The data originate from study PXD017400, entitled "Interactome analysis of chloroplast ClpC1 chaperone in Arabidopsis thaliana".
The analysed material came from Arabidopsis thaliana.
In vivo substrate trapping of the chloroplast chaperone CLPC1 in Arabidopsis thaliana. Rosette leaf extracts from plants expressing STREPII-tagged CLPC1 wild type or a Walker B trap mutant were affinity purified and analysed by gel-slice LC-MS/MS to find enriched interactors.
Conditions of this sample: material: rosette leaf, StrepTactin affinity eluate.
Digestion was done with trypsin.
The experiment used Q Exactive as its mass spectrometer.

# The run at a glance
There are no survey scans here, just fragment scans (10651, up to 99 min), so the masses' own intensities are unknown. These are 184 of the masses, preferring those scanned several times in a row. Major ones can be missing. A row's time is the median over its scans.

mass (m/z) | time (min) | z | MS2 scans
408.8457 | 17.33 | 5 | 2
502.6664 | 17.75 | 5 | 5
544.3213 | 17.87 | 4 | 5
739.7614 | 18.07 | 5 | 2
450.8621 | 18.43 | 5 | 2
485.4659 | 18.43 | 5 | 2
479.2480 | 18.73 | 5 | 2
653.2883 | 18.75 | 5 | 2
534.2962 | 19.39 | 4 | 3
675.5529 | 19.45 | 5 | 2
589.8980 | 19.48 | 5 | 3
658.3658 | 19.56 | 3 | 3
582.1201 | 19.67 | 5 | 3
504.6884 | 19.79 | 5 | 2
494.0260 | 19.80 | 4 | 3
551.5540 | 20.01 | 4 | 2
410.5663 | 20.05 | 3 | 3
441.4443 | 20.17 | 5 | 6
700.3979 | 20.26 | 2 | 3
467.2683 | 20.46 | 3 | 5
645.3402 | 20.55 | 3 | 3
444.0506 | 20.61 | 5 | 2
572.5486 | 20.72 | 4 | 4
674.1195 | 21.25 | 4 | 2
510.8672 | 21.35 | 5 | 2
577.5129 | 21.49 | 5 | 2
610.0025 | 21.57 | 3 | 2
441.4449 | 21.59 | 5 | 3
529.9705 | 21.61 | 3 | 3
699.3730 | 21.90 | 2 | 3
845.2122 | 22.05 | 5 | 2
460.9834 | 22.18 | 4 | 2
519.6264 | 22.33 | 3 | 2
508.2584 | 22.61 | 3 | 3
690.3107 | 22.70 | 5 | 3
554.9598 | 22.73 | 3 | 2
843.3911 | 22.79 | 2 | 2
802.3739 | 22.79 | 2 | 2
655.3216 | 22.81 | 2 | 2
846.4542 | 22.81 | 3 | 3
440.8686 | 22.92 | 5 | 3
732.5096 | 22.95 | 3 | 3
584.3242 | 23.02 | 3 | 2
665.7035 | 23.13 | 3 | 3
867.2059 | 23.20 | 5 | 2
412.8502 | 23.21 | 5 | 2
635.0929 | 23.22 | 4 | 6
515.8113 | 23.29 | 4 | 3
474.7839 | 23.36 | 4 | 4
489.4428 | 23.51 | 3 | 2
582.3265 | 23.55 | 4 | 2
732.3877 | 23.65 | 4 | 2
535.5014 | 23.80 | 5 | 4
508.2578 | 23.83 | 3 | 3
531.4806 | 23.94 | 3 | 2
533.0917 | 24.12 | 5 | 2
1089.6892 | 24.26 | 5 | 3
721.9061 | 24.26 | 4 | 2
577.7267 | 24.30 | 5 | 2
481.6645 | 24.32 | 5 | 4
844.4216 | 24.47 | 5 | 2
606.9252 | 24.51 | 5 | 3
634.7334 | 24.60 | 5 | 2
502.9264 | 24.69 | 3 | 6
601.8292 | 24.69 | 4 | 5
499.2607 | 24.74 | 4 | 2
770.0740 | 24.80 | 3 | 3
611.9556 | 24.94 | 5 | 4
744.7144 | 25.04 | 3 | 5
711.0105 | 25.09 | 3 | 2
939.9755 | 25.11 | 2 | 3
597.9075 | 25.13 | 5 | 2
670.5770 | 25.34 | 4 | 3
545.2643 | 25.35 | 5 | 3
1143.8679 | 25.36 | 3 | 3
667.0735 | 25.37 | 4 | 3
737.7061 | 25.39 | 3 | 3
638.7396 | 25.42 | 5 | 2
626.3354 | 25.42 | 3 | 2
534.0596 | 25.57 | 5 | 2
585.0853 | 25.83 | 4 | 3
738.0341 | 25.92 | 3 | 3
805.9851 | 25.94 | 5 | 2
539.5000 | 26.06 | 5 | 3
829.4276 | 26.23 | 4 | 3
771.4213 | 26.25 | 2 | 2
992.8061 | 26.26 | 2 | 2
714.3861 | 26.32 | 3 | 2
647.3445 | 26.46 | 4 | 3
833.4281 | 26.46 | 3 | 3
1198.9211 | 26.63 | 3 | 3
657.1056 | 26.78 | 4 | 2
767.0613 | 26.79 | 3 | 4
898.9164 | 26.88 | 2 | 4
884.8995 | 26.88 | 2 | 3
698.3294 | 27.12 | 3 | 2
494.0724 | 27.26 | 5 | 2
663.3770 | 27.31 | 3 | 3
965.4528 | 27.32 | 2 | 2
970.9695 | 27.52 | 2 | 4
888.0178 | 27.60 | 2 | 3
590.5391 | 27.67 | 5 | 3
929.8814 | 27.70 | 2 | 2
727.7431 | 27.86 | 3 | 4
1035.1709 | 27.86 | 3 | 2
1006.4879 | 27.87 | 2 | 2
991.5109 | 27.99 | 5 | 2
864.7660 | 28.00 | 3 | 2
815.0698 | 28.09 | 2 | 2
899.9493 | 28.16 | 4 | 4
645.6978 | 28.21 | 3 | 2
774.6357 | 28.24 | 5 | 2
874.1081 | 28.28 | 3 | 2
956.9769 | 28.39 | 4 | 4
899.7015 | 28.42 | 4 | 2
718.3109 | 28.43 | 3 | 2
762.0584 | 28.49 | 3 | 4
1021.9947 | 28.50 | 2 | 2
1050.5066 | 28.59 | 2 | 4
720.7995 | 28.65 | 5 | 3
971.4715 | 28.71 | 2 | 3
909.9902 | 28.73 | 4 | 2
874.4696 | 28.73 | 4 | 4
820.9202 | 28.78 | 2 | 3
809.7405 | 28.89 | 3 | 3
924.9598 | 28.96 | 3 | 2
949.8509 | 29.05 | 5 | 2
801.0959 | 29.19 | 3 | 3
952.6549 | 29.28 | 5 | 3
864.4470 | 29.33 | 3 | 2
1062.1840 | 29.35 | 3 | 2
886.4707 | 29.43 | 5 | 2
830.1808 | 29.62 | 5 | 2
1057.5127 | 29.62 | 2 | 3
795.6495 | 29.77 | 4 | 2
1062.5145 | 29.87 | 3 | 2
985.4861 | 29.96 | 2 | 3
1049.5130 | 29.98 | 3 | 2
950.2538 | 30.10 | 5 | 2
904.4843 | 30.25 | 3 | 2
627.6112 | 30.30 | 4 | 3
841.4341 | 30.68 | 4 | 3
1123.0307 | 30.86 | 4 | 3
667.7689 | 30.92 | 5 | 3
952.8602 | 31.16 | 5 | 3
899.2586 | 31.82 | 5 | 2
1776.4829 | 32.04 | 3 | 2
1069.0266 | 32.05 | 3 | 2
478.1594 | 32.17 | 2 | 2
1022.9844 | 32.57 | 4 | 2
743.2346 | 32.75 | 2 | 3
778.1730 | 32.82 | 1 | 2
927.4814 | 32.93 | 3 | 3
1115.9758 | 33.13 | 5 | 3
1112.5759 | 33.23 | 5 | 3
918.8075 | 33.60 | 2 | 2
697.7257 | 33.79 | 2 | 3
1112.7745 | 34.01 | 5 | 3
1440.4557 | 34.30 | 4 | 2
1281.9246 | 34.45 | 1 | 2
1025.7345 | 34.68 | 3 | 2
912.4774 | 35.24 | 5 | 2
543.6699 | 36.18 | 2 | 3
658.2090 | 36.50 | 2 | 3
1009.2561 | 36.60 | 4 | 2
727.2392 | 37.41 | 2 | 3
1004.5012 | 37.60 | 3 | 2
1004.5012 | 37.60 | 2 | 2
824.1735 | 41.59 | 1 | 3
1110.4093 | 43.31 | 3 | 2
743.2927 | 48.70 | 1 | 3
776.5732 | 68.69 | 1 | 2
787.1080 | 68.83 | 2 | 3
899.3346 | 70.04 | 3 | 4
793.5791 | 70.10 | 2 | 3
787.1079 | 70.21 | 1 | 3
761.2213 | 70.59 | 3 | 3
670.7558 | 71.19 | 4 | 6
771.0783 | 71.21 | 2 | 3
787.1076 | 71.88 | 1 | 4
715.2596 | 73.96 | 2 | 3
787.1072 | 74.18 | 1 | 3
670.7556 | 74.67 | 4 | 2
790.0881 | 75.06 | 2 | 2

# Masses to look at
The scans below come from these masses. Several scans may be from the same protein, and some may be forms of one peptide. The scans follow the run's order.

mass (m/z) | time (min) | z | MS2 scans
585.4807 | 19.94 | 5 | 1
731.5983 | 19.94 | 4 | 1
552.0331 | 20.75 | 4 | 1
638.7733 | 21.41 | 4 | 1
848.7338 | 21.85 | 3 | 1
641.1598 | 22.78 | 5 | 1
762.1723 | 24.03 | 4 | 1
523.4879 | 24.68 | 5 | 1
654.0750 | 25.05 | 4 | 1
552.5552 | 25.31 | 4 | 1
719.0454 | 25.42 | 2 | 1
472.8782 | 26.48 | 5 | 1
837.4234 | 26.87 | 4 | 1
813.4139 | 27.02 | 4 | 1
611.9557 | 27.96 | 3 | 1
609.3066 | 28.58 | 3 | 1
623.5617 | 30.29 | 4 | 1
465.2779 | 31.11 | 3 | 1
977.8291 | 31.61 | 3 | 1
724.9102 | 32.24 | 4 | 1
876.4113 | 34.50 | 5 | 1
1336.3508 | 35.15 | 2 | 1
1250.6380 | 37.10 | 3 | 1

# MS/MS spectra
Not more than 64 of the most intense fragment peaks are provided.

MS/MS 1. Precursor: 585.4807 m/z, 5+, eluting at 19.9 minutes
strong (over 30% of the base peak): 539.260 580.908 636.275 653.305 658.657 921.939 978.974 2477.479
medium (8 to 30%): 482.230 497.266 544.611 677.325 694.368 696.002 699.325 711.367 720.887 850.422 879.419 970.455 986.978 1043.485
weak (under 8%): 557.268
Interpreted peaks:
482.230	y4
539.260	y5
636.275	y6-NH3
653.305	y6
921.939	b16 2+
970.455	b17-NH3 2+
978.974	b17 2+
First choice: LSWGRSPNKQWRSDSGNQWNGGYSR
Confidence: about even, 60%

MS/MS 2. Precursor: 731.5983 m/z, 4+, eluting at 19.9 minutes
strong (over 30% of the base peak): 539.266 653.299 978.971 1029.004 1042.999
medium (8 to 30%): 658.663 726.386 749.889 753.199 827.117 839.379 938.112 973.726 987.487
Interpreted peaks:
653.299	y6
839.379	y7
978.971	b17 2+
1042.999	b18 2+
First choice: LSWGRSPNKQWRSDSGNQWNGGYSR
Confidence: about even, 60%

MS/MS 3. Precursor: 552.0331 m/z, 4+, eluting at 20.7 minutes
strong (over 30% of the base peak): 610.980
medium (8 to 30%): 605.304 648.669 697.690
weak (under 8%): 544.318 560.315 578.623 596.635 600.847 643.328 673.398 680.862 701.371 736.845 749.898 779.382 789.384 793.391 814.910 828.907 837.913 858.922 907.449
Interpreted peaks:
560.315	y5
578.623	y15 3+
600.847	y11 2+
610.980	y16 3+
648.669	y17 3+
673.398	y6
680.862	y12 2+
697.690	y18 3+
789.384	y14 2+
858.922	y15-NH3 2+
907.449	y16-NH3 2+
First choice: GGFIPRGC(+57.02)C(+57.02)SGVQRLNSLAR
Confidence: highly likely, 90%

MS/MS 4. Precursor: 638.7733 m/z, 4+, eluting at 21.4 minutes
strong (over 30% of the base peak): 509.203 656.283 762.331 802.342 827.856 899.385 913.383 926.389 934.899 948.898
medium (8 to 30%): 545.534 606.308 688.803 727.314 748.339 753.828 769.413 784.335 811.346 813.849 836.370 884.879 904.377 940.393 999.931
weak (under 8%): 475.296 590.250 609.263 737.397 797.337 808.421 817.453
Interpreted peaks:
590.250	b15 3+
609.263	b16 3+
656.283	y5
688.803	b12-H2O 2+
727.314	y6
753.828	b13-NH3 2+
762.331	b13 2+
784.335	y7
802.342	y21 3+
827.856	b14 2+
884.879	b15 2+
904.377	b16-H2O 2+
913.383	b16 2+
940.393	b17-NH3 2+
948.898	b17 2+
First choice: FGDENERSRAMTEMNGAFC(+57.02)SSR
Confidence: highly likely, 90%

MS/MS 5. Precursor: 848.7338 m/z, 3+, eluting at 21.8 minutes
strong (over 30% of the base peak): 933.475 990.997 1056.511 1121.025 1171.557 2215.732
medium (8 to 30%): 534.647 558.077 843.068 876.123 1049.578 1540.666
Interpreted peaks:
843.068	precursor-NH3 3+
933.475	y17 2+
990.997	y18 2+
1056.511	y19 2+
1121.025	y20 2+
1171.557	y21 2+
First choice: AMTEMN(+0.98)GAFC(+57.02)SSRQMRVGIATPK
Confidence: about even, 60%

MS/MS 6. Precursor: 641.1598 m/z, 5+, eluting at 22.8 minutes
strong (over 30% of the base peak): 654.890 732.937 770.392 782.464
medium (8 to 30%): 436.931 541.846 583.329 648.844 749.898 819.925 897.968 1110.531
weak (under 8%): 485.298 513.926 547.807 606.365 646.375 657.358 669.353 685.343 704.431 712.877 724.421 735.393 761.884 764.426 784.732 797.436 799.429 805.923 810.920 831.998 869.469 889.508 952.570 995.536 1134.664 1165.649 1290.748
Interpreted peaks:
436.931	y11 3+
485.298	y8 2+
513.926	b14 3+
541.846	y9 2+
547.807	b10 2+
583.329	b11 2+
606.365	y10 2+
646.375	y11-NH3 2+
648.844	b12 2+
654.890	y11 2+
704.431	y12 2+
712.877	b13 2+
724.421	y13-NH3 2+
732.937	y13 2+
761.884	b14-NH3 2+
770.392	b14 2+
782.464	y14 2+
810.920	b15-H2O 2+
819.925	b15 2+
831.998	y15 2+
869.469	b16 2+
889.508	y16 2+
897.968	b17 2+
952.570	y8-NH3
1165.649	b11
1290.748	y11-H2O
First choice: GIMKPRPVSQAMQDVVGVPEIPRTQALKR
Confidence: highly likely, 90%

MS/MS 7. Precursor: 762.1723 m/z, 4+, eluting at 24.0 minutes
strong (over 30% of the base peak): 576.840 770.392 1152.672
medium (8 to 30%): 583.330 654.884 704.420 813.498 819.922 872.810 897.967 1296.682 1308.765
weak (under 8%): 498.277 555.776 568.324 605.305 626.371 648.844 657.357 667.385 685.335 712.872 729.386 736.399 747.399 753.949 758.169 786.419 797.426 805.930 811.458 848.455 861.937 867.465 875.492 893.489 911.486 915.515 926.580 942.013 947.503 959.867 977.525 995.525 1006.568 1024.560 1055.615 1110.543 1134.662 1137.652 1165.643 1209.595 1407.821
Relative to scan 6, the neutral mass is about 156.10 Da lighter. Shared peaks include that scan's b11, b11 2+, b12 2+, b13 2+, b14 2+, b15 2+ and b17 2+. Moved by the same mass, divided by the ion's charge: that scan's y11 2+ to 576.840 (y10 2+ here), y12 2+ to 626.371 (y11 2+ here), y13 2+ to 654.884 (y12 2+ here), y14 2+ to 704.420 (y13 2+ here), y15 2+ to 753.949 (y14 2+ here).
Interpreted peaks:
568.324	y10-NH3 2+
576.840	y10 2+
583.330	b11 2+
626.371	y11 2+
648.844	b12 2+
654.884	y12 2+
667.385	PRTQAL internal
704.420	y13 2+
712.872	b13 2+
753.949	y14 2+
770.392	b14 2+
811.458	y15 2+
813.498	y7
819.922	b15 2+
872.810	y24 3+
875.492	y16 2+
897.967	b17 2+
915.515	y25 3+
926.580	y8
947.503	b18 2+
1055.615	y9
1134.662	y10-H2O
1137.652	a11
1152.672	y10
1165.643	b11
1296.682	b12
1308.765	y12
1407.821	y13
First choice: GIMKPRPVSQAMQDVVGVPEIPRTQALK
Confidence: highly likely, 90%

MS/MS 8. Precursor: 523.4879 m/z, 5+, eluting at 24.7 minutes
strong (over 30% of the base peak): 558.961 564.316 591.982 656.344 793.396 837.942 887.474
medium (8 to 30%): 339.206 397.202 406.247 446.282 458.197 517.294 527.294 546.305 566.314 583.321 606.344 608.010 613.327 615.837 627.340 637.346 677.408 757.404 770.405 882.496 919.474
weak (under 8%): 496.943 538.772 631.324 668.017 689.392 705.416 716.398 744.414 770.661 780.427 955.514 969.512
Interpreted peaks:
339.206	y6 2+
397.202	b7 2+
406.247	y3
458.197	b4
546.305	y5-H2O
558.961	b15 3+
564.316	y5
566.314	b10 2+
591.982	b16 3+
656.344	b6
677.408	y6
780.427	b14 2+
793.396	b7
837.942	b15 2+
887.474	b16 2+
First choice: RGEDVVHPLKVSLEDVYLGTMKK
Confidence: highly likely, 90%

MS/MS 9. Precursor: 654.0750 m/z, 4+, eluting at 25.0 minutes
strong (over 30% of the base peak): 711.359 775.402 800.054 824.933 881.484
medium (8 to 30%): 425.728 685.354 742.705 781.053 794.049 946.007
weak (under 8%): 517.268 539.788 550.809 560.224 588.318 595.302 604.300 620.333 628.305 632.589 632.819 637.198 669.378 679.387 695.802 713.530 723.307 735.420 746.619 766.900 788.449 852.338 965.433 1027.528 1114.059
Interpreted peaks:
425.728	y6 2+
517.268	y12 3+
539.788	y8 2+
560.224	b6
595.302	y9-H2O 2+
604.300	y9 2+
685.354	y16 3+
711.359	y11 2+
723.307	b7
735.420	y5
742.705	y18 3+
766.900	y12-NH3 2+
775.402	y12 2+
781.053	y19 3+
800.054	y20 3+
824.933	y13 2+
852.338	b8
881.484	y14 2+
946.007	y15 2+
965.433	b9
1027.528	y16 2+
First choice: SKGDGDYELVKDVEIDDYLRQR
Confidence: almost certain, 99%

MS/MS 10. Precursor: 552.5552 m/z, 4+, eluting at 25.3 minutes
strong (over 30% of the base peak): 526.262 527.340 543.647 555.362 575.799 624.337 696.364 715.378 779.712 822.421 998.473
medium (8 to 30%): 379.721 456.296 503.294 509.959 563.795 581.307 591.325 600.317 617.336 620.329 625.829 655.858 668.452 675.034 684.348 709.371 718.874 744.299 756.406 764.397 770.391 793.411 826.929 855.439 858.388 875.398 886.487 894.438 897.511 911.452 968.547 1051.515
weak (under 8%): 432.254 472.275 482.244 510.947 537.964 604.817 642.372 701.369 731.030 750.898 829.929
Interpreted peaks:
432.254	y3
456.296	b4
503.294	y4
555.362	b5
563.795	y9 2+
600.317	y5-NH3
617.336	y5
620.329	y10 2+
655.858	y11 2+
668.452	b6
770.391	y13 2+
826.929	y14 2+
897.511	b8
911.452	y7
968.547	b9
998.473	y8
First choice: VRISVLNDALKSMYNAEKR
Confidence: almost certain, 99%

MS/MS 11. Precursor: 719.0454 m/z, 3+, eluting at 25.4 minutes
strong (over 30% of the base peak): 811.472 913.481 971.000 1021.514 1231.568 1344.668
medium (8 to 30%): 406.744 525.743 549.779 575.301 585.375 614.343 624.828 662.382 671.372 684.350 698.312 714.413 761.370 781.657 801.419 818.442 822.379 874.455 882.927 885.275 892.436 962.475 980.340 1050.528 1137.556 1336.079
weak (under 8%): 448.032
Interpreted peaks:
585.375	y5
714.413	y6
811.472	y7
913.481	y15 2+
962.475	y16-NH3 2+
971.000	y16 2+
1021.514	y17 2+
1231.568	b10
1344.668	b11
First choice: ITDSSQQRWEIPETVIPR
Confidence: highly likely, 90%

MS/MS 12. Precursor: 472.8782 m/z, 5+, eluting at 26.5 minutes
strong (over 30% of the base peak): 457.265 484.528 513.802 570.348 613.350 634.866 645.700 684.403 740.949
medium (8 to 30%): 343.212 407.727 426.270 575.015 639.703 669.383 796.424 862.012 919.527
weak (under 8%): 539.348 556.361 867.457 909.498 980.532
Interpreted peaks:
343.212	y5 2+
407.727	y6 2+
426.270	b5
457.265	y7 2+
513.802	y8 2+
539.348	y4-NH3
556.361	y4
570.348	y9 2+
575.015	y15 3+
613.350	y16 3+
634.866	y10 2+
645.700	y17 3+
669.383	y18 3+
684.403	y11 2+
740.949	y12 2+
862.012	y15 2+
919.527	y16 2+
First choice: AGLIAPDGGKLVELIVEEPKRR
Confidence: almost certain, 99%

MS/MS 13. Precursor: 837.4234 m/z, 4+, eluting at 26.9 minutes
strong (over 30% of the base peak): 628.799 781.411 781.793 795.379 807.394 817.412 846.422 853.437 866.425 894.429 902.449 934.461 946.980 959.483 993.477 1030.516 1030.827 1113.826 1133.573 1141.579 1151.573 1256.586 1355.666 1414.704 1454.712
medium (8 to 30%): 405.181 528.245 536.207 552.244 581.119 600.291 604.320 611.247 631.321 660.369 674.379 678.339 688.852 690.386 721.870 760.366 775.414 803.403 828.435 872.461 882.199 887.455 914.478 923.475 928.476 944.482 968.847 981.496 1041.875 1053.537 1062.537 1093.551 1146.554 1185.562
Interpreted peaks:
405.181	b4-H2O
536.207	b5-H2O
604.320	PQHIQ internal
628.799	b11 2+
678.339	b12 2+
795.379	b7
866.425	b8
934.461	y9
946.980	y17 2+
1030.516	y10-NH3
1141.579	b10
1256.586	b11
1355.666	b12
1454.712	b13
First choice: ASYTMQLAKFDVVPQHIQNQLSSKDQEVAA
Confidence: about even, 60%

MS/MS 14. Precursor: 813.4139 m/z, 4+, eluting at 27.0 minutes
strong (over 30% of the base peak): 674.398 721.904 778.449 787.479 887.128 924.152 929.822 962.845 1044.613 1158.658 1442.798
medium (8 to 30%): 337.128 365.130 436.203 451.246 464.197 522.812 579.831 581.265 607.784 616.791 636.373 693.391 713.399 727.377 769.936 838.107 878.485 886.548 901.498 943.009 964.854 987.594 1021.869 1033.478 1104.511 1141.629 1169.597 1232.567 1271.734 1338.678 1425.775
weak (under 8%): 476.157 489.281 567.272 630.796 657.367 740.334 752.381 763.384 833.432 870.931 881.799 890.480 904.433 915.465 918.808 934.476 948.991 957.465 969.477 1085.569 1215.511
Interpreted peaks:
365.130	b4
436.203	a5
464.197	b5
489.281	y4
522.812	y10 2+
579.831	y11 2+
636.373	y12 2+
657.367	y6-NH3
674.398	y6
693.391	y13 2+
713.399	y14-NH3 2+
721.904	y14 2+
769.936	y15-NH3 2+
778.449	y15 2+
787.479	y7
838.107	y24 3+
878.485	y17 2+
886.548	y8
887.128	y25 3+
929.822	y26 3+
943.009	y18 2+
962.845	y27 3+
987.594	y9
1044.613	y10
1141.629	y11-NH3
1158.658	y11
1232.567	b24 2+
1271.734	y12
1425.775	y14-NH3
1442.798	y14
First choice: GCGFVQFANRQSAEEAIGNLNGTVIGKNTVR
Confidence: almost certain, 99%

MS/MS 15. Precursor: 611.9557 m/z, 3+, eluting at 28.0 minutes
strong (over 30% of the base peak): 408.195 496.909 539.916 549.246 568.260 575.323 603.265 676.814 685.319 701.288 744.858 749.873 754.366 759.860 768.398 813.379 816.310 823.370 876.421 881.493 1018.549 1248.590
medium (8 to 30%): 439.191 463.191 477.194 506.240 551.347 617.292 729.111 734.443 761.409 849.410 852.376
Interpreted peaks:
439.191	b4
477.194	b8 2+
568.260	b5-H2O
603.265	b10-NH3 2+
676.814	b11-NH3 2+
685.319	b11 2+
701.288	b6
768.398	y6
813.379	y13 2+
816.310	b7
823.370	b13 2+
881.493	y7
1018.549	y8
1248.590	y10
First choice: HAETFDDHLRFFEGL
Confidence: almost certain, 99%

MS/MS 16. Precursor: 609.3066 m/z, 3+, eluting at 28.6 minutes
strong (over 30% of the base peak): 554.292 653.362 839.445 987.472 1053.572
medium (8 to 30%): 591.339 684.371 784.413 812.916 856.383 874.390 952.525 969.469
Interpreted peaks:
554.292	y5
591.339	y10 2+
653.362	y6
784.413	y14 2+
812.916	y15 2+
839.445	y7
856.383	b10-H2O
874.390	b10
952.525	y8
969.469	b11-H2O
987.472	b11
1053.572	y9
First choice: GGSGGDDVKTLWVGDLLH
Confidence: highly likely, 90%

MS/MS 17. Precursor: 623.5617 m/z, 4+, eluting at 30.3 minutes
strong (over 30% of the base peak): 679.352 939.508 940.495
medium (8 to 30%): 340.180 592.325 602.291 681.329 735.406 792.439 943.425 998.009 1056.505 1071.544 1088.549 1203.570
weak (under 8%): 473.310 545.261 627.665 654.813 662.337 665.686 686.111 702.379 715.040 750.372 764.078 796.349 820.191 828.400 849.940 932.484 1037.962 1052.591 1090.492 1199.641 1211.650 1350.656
Interpreted peaks:
340.180	y6 2+
592.325	y5
679.352	y6
681.329	PSRPQD internal
792.439	y7
939.508	y8
940.495	y16 2+
998.009	y17 2+
1052.591	y9
1071.544	y18 2+
First choice: MAFFDPSRPQDFLFISGTKMR
Confidence: highly likely, 90%

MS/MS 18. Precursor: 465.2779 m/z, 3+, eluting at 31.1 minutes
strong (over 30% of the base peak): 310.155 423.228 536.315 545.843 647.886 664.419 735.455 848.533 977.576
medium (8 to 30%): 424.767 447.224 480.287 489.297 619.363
Interpreted peaks:
310.155	y3
423.228	y4
424.767	y8 2+
447.224	GFLE internal
480.287	y9-H2O 2+
489.297	y9 2+
536.315	y5
545.843	y10 2+
619.363	y11 2+
647.886	y12 2+
664.419	y6
735.455	y7
848.533	y8
977.576	y9
First choice: VGFLEIAKLIGPH
Confidence: almost certain, 99%

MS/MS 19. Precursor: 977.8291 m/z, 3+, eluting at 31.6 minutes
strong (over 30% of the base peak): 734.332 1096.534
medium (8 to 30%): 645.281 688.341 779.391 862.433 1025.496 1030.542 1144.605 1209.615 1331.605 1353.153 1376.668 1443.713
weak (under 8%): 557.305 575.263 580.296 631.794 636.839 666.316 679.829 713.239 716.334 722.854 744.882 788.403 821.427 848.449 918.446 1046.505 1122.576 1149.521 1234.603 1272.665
Interpreted peaks:
636.839	b11 2+
679.829	b12-NH3 2+
688.341	b12 2+
716.334	y7-H2O
734.332	y7
744.882	b13 2+
779.391	b14-H2O 2+
788.403	b14 2+
862.433	y8
1025.496	y9
1096.534	y10
1144.605	b10
1209.615	y11
1272.665	b11
1353.153	y24 2+
1443.713	y13
First choice: IIGFDNTRQVQCISFIAYKPPSFTDA
Confidence: highly likely, 90%

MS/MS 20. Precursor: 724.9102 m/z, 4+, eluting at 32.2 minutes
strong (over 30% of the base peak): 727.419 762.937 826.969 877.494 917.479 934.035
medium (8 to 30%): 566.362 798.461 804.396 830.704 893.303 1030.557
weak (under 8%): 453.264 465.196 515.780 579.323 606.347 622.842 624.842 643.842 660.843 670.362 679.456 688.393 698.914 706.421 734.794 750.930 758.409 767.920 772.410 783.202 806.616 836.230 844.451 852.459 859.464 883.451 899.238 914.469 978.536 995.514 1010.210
Interpreted peaks:
465.196	b4
515.780	b9 2+
566.362	PKNIL internal
622.842	b11 2+
698.914	y12 2+
727.419	y13 2+
762.937	y14 2+
798.461	y15 2+
804.396	b7
826.969	y16 2+
877.494	y17 2+
917.479	b8
934.035	y18 2+
1030.557	b9
First choice: (+42.01)-ASYTPKNILITGAAGFIASHVANRLIR
Confidence: highly likely, 85%

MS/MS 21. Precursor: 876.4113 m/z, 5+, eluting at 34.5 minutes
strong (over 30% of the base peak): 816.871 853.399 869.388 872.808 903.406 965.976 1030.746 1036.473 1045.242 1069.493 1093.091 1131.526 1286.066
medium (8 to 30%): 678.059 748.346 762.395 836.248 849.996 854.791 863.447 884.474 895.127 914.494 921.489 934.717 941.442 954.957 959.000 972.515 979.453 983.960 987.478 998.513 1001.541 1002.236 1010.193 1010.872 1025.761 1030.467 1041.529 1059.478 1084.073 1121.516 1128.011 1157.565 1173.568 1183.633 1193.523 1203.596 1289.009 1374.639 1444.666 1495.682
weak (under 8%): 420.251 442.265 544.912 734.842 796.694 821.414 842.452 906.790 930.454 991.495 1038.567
Interpreted peaks:
420.251	y4
544.912	y14 3+
748.346	y13 2+
762.395	y7
816.871	y14 2+
863.447	y8
872.808	precursor-H2O 5+
903.406	y22 3+
954.957	y16 2+
987.478	b11
1173.568	b12
1286.066	y21 2+
1444.666	b15
1495.682	y13
First choice: GGSGGDDVKTLWVGDLLHWMDETYLHTC(+57.02)FSHTNEVSSVK
Confidence: highly likely, 90%

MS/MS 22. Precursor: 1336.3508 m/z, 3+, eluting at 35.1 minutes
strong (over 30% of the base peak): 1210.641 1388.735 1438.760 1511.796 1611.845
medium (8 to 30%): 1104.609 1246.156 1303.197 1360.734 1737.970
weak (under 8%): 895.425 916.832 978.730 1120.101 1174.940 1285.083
Interpreted peaks:
1104.609	y21 2+
1210.641	y23 2+
1246.156	y24 2+
1388.735	y27 2+
1511.796	y29 2+
1611.845	y31 2+
First choice: ASENGPDLSIFVGDLAPDVSDAVLLETFAGRYPSVKGAK selected as M+1
Confidence: less likely, 30%
Alternative assignments: ASEN(+0.98)GPDLSIFVGDLAPDVSDAVLLETFAGRYPSVKGAK - less likely, 30%

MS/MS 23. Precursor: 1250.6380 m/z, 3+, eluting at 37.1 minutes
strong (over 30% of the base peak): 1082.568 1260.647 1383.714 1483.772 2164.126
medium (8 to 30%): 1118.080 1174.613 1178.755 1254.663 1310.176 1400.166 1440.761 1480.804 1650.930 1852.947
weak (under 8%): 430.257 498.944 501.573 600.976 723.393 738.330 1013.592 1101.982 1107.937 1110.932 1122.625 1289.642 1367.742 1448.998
Interpreted peaks:
1082.568	y20 2+
1118.080	y21 2+
1174.613	y22 2+
1254.663	y11
1260.647	y24 2+
1310.176	y25 2+
1367.742	y12
1383.714	y26 2+
1480.804	y13
1483.772	y28 2+
1650.930	y15
1852.947	y17
2164.126	y20
First choice: ASENGPDLSIFVGDLAPDVSDAVLLETFAGRYPSVK
Confidence: highly likely, 90%

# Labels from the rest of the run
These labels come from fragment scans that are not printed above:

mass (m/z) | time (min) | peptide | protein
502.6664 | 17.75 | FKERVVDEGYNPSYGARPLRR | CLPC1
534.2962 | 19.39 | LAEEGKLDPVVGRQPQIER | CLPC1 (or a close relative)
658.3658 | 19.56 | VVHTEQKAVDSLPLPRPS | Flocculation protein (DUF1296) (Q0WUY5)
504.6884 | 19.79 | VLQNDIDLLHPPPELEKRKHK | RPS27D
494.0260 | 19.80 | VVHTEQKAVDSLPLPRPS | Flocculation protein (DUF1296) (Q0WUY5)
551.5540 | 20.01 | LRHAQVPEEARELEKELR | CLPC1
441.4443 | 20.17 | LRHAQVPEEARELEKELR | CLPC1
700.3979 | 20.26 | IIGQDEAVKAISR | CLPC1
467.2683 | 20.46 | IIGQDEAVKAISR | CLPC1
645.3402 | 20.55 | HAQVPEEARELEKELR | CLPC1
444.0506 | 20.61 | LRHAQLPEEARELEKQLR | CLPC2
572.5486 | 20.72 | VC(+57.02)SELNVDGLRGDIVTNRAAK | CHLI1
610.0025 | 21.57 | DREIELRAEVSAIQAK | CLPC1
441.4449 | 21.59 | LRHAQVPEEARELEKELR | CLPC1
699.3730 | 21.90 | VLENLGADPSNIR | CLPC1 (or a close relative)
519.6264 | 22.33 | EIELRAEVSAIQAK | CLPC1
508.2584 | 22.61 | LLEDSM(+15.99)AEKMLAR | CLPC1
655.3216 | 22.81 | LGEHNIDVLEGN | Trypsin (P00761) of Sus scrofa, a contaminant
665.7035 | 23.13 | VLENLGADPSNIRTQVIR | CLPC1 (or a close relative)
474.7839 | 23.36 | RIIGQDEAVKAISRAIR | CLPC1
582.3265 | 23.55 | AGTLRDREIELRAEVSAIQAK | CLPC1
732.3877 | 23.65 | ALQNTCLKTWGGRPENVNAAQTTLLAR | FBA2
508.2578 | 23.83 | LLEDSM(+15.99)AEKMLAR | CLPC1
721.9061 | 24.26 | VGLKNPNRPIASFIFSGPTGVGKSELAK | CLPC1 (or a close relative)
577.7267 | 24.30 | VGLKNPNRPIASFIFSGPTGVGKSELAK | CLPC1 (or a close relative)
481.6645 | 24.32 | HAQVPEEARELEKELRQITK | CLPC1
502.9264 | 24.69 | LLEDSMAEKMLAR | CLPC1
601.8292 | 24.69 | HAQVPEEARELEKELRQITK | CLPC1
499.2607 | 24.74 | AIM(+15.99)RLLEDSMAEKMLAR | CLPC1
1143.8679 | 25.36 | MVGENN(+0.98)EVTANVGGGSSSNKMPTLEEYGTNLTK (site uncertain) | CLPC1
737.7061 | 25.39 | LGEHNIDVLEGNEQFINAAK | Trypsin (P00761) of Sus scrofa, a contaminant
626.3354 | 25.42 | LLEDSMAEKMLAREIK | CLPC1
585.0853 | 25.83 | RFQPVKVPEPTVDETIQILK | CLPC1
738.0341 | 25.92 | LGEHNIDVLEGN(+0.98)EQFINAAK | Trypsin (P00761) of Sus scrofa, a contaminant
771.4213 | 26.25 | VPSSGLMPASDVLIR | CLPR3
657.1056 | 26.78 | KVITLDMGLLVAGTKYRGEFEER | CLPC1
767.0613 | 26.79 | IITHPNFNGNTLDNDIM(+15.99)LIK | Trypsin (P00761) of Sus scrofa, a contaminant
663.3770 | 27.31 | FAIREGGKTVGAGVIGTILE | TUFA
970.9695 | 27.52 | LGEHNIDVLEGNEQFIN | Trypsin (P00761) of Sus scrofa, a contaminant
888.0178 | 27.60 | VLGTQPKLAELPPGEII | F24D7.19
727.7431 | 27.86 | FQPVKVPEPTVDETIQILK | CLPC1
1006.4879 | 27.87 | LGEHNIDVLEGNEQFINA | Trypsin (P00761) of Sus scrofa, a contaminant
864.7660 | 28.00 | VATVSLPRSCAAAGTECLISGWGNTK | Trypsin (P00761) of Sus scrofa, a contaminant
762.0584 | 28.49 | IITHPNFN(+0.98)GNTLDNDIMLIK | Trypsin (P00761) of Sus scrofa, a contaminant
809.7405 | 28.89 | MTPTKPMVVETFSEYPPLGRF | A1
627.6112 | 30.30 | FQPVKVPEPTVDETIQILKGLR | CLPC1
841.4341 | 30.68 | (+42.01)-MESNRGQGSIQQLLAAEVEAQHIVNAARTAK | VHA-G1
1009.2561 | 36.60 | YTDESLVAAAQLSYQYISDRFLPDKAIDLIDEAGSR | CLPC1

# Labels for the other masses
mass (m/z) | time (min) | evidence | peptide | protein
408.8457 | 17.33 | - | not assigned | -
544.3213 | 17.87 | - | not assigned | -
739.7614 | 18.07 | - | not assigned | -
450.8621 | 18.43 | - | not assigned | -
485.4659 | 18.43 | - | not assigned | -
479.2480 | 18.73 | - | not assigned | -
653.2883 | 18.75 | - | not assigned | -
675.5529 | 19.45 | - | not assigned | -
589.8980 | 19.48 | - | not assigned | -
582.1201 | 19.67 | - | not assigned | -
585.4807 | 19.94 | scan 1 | LSWGRSPNKQWRSDSGNQWNGGYSR (uncertain) | RBP47A, if the peptide is right
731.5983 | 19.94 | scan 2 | LSWGRSPNKQWRSDSGNQWNGGYSR (uncertain) | RBP47A, if the peptide is right
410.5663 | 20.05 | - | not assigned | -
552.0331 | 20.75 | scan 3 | GGFIPRGC(+57.02)C(+57.02)SGVQRLNSLAR | LTP5
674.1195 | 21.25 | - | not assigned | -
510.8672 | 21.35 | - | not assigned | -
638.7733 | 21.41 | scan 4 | FGDENERSRAMTEMNGAFC(+57.02)SSR | RBP47A
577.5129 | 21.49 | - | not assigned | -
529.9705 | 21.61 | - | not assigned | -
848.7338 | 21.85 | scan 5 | AMTEMN(+0.98)GAFC(+57.02)SSRQMRVGIATPK (uncertain) | RBP47A, if the peptide is right
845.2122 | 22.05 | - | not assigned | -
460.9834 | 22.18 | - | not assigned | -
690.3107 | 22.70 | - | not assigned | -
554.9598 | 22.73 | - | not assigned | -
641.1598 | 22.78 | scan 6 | GIMKPRPVSQAMQDVVGVPEIPRTQALKR | hypothetical protein (A0A178UX40)
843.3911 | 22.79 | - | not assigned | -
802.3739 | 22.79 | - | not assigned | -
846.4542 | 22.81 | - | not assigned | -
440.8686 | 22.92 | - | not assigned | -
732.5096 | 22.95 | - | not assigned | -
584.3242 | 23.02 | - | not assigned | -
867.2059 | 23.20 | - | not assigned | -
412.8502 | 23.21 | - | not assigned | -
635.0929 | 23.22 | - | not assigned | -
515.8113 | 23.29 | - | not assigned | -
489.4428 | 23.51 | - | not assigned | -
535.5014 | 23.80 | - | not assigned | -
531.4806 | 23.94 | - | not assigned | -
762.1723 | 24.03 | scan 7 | GIMKPRPVSQAMQDVVGVPEIPRTQALK | hypothetical protein (A0A178UX40)
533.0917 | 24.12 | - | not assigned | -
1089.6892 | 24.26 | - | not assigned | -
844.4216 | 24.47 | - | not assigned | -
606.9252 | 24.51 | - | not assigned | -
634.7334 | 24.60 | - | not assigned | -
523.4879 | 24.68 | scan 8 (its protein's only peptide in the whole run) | RGEDVVHPLKVSLEDVYLGTMKK | ATJ3 (rests on one peptide)
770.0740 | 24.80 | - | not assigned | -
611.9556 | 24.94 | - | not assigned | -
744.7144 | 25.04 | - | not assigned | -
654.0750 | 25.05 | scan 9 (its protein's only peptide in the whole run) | SKGDGDYELVKDVEIDDYLRQR | At5g58330 (rests on one peptide)
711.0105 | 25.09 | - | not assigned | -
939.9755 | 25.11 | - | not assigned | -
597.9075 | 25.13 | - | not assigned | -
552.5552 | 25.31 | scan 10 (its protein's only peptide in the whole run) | VRISVLNDALKSMYNAEKR | RPS15AA (rests on one peptide)
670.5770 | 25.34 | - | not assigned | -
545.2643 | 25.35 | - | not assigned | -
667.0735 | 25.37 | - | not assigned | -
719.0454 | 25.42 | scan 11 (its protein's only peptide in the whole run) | ITDSSQQRWEIPETVIPR | Maltase (A0A7G2FDZ4) (rests on one peptide)
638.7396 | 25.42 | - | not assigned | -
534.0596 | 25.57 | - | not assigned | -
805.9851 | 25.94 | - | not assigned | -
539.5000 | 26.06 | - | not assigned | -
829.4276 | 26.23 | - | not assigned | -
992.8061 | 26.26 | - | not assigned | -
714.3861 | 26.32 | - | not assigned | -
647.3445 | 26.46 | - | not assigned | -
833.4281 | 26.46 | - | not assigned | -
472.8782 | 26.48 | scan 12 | AGLIAPDGGKLVELIVEEPKRR | APS1
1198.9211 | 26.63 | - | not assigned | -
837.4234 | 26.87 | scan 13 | ASYTMQLAKFDVVPQHIQNQLSSKDQEVAA (uncertain) | CPEFG, if the peptide is right
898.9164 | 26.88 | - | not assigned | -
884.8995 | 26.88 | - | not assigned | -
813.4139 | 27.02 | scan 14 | GCGFVQFANRQSAEEAIGNLNGTVIGKNTVR | RBP47A
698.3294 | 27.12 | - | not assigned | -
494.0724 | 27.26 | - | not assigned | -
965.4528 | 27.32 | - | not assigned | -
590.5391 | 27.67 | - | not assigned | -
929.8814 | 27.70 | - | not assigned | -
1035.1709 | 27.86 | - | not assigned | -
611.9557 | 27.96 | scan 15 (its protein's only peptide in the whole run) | HAETFDDHLRFFEGL | LYSA1 (or a close relative) (rests on one peptide)
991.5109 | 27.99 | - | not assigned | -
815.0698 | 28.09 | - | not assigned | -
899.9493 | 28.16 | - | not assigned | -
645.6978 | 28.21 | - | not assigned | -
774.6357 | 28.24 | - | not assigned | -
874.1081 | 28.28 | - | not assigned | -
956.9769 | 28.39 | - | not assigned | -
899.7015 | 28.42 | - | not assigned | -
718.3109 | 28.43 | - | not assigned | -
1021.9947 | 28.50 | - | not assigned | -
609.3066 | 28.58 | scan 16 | GGSGGDDVKTLWVGDLLH | RBP47A
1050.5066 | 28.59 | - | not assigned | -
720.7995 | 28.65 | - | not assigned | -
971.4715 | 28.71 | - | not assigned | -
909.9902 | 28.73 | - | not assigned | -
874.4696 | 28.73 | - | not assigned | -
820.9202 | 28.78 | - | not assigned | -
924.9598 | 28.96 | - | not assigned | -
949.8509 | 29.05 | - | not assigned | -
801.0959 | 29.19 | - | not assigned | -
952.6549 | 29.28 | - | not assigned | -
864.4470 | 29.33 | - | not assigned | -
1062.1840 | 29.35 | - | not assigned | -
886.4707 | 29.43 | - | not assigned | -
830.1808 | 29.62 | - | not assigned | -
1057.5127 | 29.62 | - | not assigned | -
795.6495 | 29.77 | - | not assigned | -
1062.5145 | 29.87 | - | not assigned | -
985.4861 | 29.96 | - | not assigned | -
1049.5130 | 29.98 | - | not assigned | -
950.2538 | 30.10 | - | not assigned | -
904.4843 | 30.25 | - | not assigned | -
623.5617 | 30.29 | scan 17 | MAFFDPSRPQDFLFISGTKMR | APS1
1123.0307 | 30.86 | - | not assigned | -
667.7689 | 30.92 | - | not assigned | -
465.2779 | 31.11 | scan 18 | VGFLEIAKLIGPH | hypothetical protein (A0A178UX40)
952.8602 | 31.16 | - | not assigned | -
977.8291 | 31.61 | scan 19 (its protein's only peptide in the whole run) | IIGFDNTRQVQCISFIAYKPPSFTDA | RBCS-1B (rests on one peptide)
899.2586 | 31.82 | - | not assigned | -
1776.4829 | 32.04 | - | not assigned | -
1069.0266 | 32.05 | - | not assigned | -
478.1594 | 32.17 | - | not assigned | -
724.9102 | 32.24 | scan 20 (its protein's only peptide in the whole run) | (+42.01)-ASYTPKNILITGAAGFIASHVANRLIR | RHM1 (rests on one peptide)
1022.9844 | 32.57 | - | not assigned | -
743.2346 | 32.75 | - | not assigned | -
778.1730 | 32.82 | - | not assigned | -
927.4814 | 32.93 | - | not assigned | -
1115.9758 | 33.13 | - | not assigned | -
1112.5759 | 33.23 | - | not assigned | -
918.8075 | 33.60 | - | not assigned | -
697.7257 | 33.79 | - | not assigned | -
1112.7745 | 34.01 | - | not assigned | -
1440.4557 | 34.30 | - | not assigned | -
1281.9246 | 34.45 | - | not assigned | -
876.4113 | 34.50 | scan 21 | GGSGGDDVKTLWVGDLLHWMDETYLHTC(+57.02)FSHTNEVSSVK | RBP47A
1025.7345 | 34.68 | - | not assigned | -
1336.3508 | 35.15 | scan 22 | ASENGPDLSIFVGDLAPDVSDAVLLETFAGRYPSVKGAK selected as M+1 (only a guess) | RBP47A, if the peptide is right
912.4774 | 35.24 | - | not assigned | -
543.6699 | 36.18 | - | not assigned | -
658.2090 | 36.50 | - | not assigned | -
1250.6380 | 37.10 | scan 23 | ASENGPDLSIFVGDLAPDVSDAVLLETFAGRYPSVK | RBP47A
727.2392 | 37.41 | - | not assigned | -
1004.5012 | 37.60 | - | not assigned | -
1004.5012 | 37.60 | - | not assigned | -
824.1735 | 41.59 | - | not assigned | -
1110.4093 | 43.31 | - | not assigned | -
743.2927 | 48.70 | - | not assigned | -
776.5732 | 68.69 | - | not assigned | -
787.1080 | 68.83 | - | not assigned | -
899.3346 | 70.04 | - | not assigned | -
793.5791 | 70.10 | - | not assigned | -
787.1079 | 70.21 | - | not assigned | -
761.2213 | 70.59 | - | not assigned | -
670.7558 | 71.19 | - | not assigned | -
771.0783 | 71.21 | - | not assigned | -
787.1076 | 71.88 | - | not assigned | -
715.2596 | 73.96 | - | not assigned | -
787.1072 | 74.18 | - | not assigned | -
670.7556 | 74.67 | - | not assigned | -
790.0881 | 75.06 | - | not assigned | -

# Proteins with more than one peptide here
- Scans 4, 14, 16, 21 and 23: 5 peptides of Polyadenylate-binding protein RBP47A (RBP47A, F4I3B3). These scans cover residues 111-149, 206-241, 262-283 and 363-393 of its 445 residues. Scans 1, 2, 5 and 22 may belong here too.
- Scans 6, 7 and 18: 3 peptides of hypothetical protein (At4g34290, A0A178UX40). These scans cover residues 67-95 and 130-142 of its 144 residues.
- Scans 12 and 17: 2 peptides of ATP sulfurylase 1, chloroplastic (APS1, Q9LIK9). These scans cover residues 48-69 and 400-420 of its 463 residues.